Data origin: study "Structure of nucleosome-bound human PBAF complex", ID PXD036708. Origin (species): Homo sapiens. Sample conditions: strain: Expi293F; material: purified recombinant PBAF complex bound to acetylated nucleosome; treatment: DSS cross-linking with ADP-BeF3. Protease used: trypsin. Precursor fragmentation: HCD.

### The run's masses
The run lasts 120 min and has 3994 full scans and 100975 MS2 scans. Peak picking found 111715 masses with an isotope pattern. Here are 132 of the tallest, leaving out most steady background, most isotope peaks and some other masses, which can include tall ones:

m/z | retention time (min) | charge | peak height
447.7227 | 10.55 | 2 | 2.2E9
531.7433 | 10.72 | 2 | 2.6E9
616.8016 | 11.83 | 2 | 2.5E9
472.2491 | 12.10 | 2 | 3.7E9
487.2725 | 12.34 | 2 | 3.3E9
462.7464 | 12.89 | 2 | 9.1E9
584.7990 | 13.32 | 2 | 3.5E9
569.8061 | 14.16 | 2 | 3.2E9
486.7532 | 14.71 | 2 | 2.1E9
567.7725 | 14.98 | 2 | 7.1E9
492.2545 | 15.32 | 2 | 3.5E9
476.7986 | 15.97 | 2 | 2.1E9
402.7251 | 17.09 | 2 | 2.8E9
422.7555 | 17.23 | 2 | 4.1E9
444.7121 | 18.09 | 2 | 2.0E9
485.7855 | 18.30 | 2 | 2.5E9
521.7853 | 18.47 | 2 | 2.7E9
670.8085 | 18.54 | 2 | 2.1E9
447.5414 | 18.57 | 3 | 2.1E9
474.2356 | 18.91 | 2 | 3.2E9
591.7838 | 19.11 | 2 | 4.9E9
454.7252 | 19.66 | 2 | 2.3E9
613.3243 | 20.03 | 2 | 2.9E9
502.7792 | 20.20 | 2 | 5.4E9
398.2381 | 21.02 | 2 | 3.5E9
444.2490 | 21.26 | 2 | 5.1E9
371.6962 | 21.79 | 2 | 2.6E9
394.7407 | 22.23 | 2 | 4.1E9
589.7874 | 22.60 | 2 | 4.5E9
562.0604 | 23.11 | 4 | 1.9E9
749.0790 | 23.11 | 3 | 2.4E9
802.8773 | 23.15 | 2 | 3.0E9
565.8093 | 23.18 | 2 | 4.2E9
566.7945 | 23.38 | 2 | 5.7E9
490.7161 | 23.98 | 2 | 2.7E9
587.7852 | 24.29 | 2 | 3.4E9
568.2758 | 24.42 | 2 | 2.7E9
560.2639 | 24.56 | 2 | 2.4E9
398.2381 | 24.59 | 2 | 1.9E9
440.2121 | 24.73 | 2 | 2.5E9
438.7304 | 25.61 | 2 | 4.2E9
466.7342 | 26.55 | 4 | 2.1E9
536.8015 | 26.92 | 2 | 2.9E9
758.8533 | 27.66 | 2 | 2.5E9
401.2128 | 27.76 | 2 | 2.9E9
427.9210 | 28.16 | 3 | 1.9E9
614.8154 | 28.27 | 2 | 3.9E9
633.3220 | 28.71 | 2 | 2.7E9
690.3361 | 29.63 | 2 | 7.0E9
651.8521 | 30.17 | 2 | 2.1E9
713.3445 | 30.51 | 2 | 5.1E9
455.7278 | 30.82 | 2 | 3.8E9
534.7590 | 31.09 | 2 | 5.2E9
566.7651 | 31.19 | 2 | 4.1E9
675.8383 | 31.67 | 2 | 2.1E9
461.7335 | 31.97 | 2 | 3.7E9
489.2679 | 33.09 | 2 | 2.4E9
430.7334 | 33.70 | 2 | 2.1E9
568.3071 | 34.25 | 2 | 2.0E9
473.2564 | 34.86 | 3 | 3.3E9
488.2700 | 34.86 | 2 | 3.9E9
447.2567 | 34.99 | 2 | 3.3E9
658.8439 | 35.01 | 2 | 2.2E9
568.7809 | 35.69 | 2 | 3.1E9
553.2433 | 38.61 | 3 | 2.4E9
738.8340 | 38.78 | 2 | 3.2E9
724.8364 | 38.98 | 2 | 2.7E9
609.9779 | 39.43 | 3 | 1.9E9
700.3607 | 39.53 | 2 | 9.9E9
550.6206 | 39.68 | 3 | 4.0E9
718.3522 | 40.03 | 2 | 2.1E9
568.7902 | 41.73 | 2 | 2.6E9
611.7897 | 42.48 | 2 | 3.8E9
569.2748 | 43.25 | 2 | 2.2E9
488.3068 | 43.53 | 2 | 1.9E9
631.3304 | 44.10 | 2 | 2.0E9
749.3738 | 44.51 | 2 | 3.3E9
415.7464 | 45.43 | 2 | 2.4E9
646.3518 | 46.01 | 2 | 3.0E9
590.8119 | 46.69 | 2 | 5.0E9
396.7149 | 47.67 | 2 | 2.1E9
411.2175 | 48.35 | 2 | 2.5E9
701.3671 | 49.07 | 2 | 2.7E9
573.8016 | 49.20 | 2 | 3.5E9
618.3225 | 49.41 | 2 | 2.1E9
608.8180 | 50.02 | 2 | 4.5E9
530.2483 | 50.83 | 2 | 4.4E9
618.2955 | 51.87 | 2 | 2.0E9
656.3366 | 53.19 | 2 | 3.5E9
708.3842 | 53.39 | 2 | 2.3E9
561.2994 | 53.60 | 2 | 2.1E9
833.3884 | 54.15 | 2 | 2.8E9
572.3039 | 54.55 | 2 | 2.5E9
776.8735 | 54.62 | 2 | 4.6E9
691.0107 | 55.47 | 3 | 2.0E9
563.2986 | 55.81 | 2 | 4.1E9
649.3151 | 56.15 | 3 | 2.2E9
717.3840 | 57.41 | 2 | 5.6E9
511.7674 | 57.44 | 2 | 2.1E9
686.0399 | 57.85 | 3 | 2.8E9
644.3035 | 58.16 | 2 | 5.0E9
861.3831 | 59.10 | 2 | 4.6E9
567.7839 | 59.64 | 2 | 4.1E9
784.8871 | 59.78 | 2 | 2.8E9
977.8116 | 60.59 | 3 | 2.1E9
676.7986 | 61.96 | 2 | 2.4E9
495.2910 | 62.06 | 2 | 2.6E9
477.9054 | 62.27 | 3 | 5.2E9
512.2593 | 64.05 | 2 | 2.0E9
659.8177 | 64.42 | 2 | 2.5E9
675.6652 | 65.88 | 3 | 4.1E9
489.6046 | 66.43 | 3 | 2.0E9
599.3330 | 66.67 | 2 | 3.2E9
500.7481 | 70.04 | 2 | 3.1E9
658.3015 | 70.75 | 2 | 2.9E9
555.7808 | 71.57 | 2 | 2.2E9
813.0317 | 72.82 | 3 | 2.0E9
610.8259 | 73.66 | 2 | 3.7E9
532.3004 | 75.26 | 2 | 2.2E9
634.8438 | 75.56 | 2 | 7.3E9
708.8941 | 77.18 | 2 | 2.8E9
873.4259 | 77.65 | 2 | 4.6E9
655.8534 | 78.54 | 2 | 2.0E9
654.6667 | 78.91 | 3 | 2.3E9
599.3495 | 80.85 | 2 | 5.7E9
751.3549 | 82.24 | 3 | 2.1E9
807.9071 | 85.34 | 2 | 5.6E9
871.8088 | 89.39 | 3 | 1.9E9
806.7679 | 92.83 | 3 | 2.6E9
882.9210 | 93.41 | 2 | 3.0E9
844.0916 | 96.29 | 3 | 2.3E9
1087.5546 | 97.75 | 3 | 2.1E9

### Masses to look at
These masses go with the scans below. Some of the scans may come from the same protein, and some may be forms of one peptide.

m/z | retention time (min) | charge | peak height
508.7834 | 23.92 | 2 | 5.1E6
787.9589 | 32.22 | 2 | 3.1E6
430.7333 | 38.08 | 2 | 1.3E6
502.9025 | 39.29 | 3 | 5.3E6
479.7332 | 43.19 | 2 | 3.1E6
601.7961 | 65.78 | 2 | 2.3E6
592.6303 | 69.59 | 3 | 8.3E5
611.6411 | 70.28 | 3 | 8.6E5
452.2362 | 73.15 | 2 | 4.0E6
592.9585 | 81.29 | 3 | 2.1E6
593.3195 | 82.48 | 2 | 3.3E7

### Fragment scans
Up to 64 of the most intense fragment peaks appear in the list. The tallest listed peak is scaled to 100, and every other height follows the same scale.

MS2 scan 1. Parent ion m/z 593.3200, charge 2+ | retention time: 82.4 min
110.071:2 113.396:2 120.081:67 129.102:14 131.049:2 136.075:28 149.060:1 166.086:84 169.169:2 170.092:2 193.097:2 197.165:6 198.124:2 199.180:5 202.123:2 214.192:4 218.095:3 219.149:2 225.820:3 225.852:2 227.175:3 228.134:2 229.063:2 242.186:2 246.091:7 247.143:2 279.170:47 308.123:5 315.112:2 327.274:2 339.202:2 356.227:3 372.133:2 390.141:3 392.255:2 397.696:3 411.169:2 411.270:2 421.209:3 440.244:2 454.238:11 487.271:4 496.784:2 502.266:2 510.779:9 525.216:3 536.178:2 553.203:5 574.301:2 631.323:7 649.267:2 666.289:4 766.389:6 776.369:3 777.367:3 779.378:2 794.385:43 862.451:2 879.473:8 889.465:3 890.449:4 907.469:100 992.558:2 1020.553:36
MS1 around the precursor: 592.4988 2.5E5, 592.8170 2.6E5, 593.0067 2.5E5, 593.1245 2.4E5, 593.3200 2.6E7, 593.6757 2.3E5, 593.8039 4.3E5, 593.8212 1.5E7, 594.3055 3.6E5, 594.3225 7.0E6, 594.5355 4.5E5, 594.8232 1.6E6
First choice: KINMSGYILF [99%]
Interpreted peaks: 120.081 = immonium F; 136.075 = immonium Y; 166.086 = y1; 199.180 = IL-CO internal; 214.192 = a2; 218.095 = NM-CO internal; 227.175 = IL internal; 228.134 = IN internal; 242.186 = b2; 246.091 = NM internal; 279.170 = y2; 308.123 = SGY internal; 339.202 = b3-NH3; 356.227 = b3; 390.141 = NMSG internal; 392.255 = y3; 397.696 = b7(2+); 421.209 = SGYI internal; 454.238 = b8(2+); 487.271 = b4; 502.266 = b9-NH3(2+); 510.779 = b9(2+); 574.301 = b5; 631.323 = b6; 766.389 = a7; 776.369 = b7-H2O; 794.385 = b7; 879.473 = a8; 889.465 = b8-H2O; 890.449 = b8-NH3; 907.469 = b8; 992.558 = a9; 1020.553 = b9

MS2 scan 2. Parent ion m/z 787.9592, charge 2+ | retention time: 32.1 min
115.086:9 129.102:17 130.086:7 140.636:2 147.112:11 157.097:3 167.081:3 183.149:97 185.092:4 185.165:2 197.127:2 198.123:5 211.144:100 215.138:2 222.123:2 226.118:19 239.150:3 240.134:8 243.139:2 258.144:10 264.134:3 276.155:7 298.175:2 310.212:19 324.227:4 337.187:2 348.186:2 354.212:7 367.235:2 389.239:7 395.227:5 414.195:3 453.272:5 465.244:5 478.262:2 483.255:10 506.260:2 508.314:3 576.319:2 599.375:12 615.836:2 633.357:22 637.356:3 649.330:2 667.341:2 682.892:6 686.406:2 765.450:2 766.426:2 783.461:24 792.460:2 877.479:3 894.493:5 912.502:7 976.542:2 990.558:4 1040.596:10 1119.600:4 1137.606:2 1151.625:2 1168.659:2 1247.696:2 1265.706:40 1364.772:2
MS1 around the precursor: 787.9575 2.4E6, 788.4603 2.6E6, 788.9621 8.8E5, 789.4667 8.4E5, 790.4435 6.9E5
First choice: PIVPQKEPSPLLEK [99%]
Interpreted peaks: 129.102 = y1-H2O; 130.086 = y1-NH3; 147.112 = y1; 157.097 = PS-CO internal; 167.081 = PS-H2O internal; 183.149 = a2; 185.092 = PS internal; 197.127 = VP internal; 198.123 = PQ-CO internal; 211.144 = b2; 226.118 = PQ internal; 258.144 = y2-H2O; 276.155 = y2; 298.175 = SPL internal; 310.212 = b3; 324.227 = PLL internal; 354.212 = PQK internal; 389.239 = y3; 395.227 = PSPL internal; 453.272 = PLLE internal; 483.255 = PQKE internal; 508.314 = PSPLL internal; 576.319 = y10-NH3(2+); 599.375 = y5; 633.357 = y11(2+); 637.356 = PSPLLE internal; 667.341 = PQKEPS internal; 682.892 = y12(2+); 686.406 = y6; 765.450 = y7-H2O; 766.426 = y7-NH3; 783.461 = y7; 792.460 = b7; 894.493 = y8-H2O; 912.502 = y8; 976.542 = b9; 1040.596 = y9; 1151.625 = y10-NH3; 1168.659 = y10; 1247.696 = y11-H2O; 1265.706 = y11; 1364.772 = y12

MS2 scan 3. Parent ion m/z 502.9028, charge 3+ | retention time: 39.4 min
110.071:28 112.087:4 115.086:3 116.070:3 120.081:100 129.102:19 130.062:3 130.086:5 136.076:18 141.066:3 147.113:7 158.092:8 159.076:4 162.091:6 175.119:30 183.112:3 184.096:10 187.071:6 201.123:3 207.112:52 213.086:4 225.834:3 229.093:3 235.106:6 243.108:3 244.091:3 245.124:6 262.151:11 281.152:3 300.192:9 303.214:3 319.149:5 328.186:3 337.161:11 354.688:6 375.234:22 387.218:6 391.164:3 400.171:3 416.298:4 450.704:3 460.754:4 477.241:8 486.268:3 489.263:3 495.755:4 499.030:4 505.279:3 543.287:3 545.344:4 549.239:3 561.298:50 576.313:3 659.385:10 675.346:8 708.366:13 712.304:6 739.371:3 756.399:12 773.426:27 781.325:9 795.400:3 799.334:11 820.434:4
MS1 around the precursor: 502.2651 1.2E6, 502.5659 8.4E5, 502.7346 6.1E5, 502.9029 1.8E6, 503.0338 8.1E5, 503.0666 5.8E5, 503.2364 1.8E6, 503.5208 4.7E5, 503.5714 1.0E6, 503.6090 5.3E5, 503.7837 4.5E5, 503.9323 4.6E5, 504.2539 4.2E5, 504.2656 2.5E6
First choice: AQHPDYSFGELSR [99%]
Interpreted peaks: 110.071 = immonium H; 112.087 = immonium R-NH3; 120.081 = immonium F; 136.076 = immonium Y; 158.092 = y1-NH3; 159.076 = GE-CO internal; 175.119 = y1; 183.112 = LS-H2O internal; 187.071 = GE internal; 201.123 = LS internal; 207.112 = SF-CO internal; 213.086 = PD internal; 235.106 = SF internal; 245.124 = y2-NH3; 262.151 = y2; 281.152 = y5(2+); 319.149 = b3-H2O; 337.161 = b3; 354.688 = y6(2+); 375.234 = y3; 391.164 = b7-H2O(2+); 400.171 = b7(2+); 486.268 = y4-H2O; 543.287 = y5-H2O; 549.239 = b5; 561.298 = y5; 708.366 = y6; 712.304 = b6; 781.325 = b7-H2O; 795.400 = y7; 799.334 = b7

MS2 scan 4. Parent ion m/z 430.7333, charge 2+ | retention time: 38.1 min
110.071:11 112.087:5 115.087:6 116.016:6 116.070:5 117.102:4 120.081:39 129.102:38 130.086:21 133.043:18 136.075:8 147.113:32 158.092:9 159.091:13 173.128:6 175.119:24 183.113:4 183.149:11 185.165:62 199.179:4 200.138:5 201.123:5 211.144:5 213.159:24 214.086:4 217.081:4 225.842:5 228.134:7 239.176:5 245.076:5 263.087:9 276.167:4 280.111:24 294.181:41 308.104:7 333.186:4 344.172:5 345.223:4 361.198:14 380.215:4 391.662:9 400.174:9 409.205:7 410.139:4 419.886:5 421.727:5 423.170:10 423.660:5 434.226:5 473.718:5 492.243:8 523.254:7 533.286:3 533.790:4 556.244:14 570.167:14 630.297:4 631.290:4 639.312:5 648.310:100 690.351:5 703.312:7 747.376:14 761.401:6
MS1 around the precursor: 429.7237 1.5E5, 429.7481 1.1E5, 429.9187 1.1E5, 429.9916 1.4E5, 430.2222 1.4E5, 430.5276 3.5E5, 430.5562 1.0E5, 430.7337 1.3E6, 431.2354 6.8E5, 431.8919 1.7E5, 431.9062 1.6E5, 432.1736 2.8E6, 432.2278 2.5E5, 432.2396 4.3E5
First choice: LVGTEWR [90%]
Interpreted peaks: 112.087 = immonium R-NH3; 158.092 = y1-NH3; 159.091 = immonium W; 175.119 = y1; 185.165 = a2; 213.159 = b2; 344.172 = y2-NH3; 361.198 = y2; 421.727 = p-H2O(2+); 630.297 = y5-H2O; 648.310 = y5; 747.376 = y6

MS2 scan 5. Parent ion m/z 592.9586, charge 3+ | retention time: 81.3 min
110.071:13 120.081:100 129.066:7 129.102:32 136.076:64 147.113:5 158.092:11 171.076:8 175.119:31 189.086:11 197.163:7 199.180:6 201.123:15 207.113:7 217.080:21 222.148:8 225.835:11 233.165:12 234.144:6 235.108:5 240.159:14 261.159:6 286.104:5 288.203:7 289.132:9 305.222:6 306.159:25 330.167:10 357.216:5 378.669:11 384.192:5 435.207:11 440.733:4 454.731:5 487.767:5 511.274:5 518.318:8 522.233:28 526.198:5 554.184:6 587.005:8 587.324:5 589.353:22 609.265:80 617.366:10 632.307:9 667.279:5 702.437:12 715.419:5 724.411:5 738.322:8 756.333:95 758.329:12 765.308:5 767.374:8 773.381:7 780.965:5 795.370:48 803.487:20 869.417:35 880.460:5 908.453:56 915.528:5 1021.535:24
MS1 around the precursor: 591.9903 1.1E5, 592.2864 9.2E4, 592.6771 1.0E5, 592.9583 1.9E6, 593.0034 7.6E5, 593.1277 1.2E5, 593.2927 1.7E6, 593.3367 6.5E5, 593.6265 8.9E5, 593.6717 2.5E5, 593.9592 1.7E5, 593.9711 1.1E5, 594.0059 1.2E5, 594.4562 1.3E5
First choice: KIN(deam)MSGYILFSSEMR [95%]
Interpreted peaks: 120.081 = immonium F; 136.076 = immonium Y; 158.092 = y1-NH3; 175.119 = y1; 189.086 = SE-CO internal; 207.113 = FS-CO internal; 217.080 = SE internal; 233.165 = LF-CO internal; 235.108 = FS internal; 261.159 = LF internal; 289.132 = y2-NH3; 306.159 = y2; 357.216 = b3; 378.669 = y6(2+); 454.731 = b8(2+); 511.274 = b9(2+); 522.233 = y4; 609.265 = y5; 632.307 = b6; 738.322 = y6-H2O; 756.333 = y6; 767.374 = a7; 795.370 = b7; 869.417 = y7; 880.460 = a8; 908.453 = b8; 1021.535 = b9

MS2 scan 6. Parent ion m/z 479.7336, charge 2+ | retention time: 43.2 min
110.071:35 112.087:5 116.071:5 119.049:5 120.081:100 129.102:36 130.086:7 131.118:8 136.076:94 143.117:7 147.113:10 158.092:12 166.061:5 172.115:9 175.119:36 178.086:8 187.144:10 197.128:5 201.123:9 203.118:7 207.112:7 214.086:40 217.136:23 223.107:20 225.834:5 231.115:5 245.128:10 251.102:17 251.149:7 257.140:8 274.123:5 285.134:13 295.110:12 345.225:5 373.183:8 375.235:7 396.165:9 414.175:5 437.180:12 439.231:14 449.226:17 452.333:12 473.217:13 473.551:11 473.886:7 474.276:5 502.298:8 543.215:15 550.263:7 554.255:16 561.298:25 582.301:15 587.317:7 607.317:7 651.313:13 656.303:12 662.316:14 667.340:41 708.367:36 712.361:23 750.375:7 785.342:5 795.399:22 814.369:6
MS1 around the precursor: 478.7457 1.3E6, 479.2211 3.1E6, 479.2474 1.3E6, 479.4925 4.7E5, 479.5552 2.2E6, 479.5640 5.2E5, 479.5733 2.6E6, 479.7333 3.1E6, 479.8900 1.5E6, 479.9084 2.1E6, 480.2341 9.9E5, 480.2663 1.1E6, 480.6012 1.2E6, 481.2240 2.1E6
Against scan 3, the neutral mass is about 548.23 Da lighter. The peaks in common include scan 3's y1, y3, y5, y6 and y7. Shifted by that mass: scan 3's b7 to 251.102 (b2 here).
First choice: YSFGELSR [98%]
Interpreted peaks: 112.087 = immonium R-NH3; 120.081 = immonium F; 136.076 = immonium Y; 158.092 = y1-NH3; 175.119 = y1; 223.107 = a2; 251.102 = b2; 375.235 = y3; 437.180 = b4-H2O; 561.298 = y5; 708.367 = y6; 795.399 = y7

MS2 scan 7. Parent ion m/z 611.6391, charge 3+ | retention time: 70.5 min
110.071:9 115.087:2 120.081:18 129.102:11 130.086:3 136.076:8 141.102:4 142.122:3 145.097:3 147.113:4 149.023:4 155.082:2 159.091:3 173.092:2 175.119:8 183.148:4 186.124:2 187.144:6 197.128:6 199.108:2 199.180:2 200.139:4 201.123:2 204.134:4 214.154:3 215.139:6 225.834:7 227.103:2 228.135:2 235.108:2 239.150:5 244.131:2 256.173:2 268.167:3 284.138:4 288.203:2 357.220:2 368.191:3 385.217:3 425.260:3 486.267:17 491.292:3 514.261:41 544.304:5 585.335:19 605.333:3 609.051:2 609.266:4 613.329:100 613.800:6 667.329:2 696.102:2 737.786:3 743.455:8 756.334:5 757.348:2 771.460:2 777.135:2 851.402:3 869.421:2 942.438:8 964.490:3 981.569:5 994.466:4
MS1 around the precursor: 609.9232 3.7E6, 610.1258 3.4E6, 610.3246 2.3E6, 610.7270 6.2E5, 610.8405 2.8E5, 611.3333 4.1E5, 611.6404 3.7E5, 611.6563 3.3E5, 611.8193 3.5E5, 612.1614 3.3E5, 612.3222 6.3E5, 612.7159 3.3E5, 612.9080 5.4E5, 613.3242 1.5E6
First choice: K(cam)INMSGYILFSSEMR [15%]; or KINM(cam)SGYILFSSEMR [15%]; or (cam)-KINMSGYILFSSEMR [5%]
Positional isomers that this scan does not fully resolve.
Interpreted peaks (best match): 120.081 = immonium F; 136.076 = immonium Y; 141.102 = b2-H2O(2+); 175.119 = y1; 609.266 = y5; 756.334 = y6; 851.402 = b7; 869.421 = y7; 964.490 = b8

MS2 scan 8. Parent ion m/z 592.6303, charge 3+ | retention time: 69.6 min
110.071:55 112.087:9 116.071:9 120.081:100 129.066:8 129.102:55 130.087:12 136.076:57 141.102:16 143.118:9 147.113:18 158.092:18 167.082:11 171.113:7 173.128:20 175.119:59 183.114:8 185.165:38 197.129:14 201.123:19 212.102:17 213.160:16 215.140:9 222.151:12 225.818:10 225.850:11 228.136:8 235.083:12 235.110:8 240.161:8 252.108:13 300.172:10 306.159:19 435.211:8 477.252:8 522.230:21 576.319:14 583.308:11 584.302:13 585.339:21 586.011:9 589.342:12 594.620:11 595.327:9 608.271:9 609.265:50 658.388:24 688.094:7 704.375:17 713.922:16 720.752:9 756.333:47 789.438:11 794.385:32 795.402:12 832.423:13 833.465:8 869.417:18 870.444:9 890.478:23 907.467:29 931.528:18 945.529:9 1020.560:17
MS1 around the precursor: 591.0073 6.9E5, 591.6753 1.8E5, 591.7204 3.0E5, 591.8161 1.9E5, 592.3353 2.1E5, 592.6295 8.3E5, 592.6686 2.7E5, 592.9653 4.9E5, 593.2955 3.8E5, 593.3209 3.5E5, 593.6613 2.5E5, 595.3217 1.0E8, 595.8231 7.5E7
Relative to scan 5, this peptide measures about 0.98 Da lighter. The peaks in common include that scan's y1, y2, y4, y5, y6 and y7. Moved by the same mass: that scan's b7 to 794.385, b8 to 907.467, b9 to 1020.560.
First choice: KINMSGYILFSSEMR [99%]
Interpreted peaks: 112.087 = immonium R-NH3; 120.081 = immonium F; 136.076 = immonium Y; 158.092 = y1-NH3; 175.119 = y1; 306.159 = y2; 522.230 = y4; 609.265 = y5; 756.333 = y6; 794.385 = b7; 869.417 = y7; 907.467 = b8; 1020.560 = b9

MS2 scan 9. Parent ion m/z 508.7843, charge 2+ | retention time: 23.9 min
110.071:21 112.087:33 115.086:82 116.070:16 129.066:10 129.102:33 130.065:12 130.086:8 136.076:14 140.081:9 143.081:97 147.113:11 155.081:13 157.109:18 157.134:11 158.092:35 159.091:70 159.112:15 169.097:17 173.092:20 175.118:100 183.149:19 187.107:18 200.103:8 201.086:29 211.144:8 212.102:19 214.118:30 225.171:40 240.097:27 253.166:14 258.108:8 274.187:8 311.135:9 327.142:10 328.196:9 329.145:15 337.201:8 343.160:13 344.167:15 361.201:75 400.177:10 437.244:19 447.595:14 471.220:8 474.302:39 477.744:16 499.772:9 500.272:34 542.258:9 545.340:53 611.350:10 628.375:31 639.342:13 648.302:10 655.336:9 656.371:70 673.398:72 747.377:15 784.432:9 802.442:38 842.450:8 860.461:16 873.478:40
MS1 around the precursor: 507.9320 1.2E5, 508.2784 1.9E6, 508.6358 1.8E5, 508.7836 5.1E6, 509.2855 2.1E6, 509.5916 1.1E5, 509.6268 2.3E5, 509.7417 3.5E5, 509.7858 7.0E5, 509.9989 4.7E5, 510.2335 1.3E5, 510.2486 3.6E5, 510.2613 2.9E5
Against scan 4, this peptide measures about 156.10 Da heavier. Shared peaks include scan 4's y1, y2, y5 and y6.
First choice: RLVGTEWR [90%]
Interpreted peaks: 112.087 = immonium R-NH3; 157.109 = y1-H2O; 158.092 = y1-NH3; 159.091 = immonium W; 175.118 = y1; 253.166 = b2-NH3; 344.167 = y2-NH3; 361.201 = y2; 500.272 = p-NH3(2+); 628.375 = a6; 639.342 = b6-NH3; 648.302 = y5; 656.371 = b6; 747.377 = y6; 842.450 = b7; 860.461 = y7

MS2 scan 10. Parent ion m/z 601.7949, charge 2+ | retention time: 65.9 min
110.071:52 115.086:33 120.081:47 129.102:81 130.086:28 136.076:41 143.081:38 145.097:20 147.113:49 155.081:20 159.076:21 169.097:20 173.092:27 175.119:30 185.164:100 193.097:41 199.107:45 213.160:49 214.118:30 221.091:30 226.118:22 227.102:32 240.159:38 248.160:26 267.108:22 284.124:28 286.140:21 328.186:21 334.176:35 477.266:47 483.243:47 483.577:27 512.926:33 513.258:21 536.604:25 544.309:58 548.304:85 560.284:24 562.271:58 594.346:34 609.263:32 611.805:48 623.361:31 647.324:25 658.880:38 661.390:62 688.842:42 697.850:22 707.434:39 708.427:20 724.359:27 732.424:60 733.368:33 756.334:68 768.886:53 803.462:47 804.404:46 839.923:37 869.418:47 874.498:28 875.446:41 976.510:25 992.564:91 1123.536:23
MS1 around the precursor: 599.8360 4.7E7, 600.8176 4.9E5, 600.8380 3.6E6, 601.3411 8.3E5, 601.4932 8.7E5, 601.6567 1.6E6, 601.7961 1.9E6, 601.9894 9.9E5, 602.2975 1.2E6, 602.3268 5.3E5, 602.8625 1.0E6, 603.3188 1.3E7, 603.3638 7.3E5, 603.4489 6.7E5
Relative to scan 8, this peptide measures about 573.29 Da lighter. Recurring here: scan 8's y1, y5, y6 and y7. Shifted by that mass: scan 8's b7 to 221.091 (b2 here), b8 to 334.176 (b3 here).
First choice: GYILFSSEMR [85%]
Interpreted peaks: 120.081 = immonium F; 136.076 = immonium Y; 175.119 = y1; 193.097 = a2; 221.091 = b2; 334.176 = b3; 483.243 = y8-NH3(2+); 609.263 = y5; 756.334 = y6; 869.418 = y7

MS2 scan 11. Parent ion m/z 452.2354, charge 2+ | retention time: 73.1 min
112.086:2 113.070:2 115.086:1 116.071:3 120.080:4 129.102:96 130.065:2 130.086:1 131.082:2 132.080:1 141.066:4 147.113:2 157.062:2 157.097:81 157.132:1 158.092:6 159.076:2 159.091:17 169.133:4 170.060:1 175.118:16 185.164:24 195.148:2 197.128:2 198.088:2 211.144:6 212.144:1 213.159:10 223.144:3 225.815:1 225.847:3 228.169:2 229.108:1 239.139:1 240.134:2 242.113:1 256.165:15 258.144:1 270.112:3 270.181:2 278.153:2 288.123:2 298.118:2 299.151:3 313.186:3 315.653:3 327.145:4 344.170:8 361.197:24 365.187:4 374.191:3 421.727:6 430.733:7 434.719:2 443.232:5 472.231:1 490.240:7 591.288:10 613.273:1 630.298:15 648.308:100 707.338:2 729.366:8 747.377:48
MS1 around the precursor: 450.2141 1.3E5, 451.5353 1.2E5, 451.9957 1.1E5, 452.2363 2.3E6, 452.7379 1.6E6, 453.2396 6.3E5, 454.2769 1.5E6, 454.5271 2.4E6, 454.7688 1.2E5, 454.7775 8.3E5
Against scan 4, this peptide measures about 43.00 Da heavier. The peaks in common include scan 4's y1, y2, y5 and y6. Shifted by that mass: scan 4's b2 to 256.165.
First choice: (carb)-LVGTEWR [85%]
Interpreted peaks: 112.086 = immonium R-NH3; 129.102 = a1; 131.082 = GT-CO internal; 141.066 = GT-H2O internal; 157.097 = b1; 158.092 = y1-NH3; 159.076 = GT internal; 159.091 = immonium W; 175.118 = y1; 228.169 = a2; 240.134 = VGT-H2O internal; 256.165 = b2; 258.144 = VGT internal; 313.186 = b3; 315.653 = y5-H2O(2+); 344.170 = y2-NH3; 361.197 = y2; 365.187 = y6-H2O(2+); 374.191 = y6(2+); 443.232 = p-H2O(2+); 472.231 = y3-H2O; 490.240 = y3; 591.288 = y4; 630.298 = y5-H2O; 648.308 = y5; 747.377 = y6

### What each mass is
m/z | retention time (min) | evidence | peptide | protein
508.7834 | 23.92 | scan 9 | RLVGTEWR | PBRM1
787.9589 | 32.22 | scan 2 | PIVPQKEPSPLLEK | PBRM1
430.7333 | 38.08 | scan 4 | LVGTEWR | PBRM1
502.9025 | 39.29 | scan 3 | AQHPDYSFGELSR | PBRM1
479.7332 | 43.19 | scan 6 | YSFGELSR | PBRM1
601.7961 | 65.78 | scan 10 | GYILFSSEMR | PBRM1
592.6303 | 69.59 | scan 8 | KINMSGYILFSSEMR | PBRM1
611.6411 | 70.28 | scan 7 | K(cam)INMSGYILFSSEMR (only a guess) | PBRM1, if the peptide is right
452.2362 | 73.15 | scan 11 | (carb)-LVGTEWR | PBRM1
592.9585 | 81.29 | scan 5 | KIN(deam)MSGYILFSSEMR | PBRM1
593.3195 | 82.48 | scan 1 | KINMSGYILF | PBRM1

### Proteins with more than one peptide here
- Scans 1, 2, 3, 4, 5, 6, 8, 9, 10 and 11: 8 peptides of Protein polybromo-1 (PBRM1, Q86U86). These scans cover residues 1294-1307, 1380-1394 and 1399-1418 of its 1689 residues. Scan 7 may belong here too.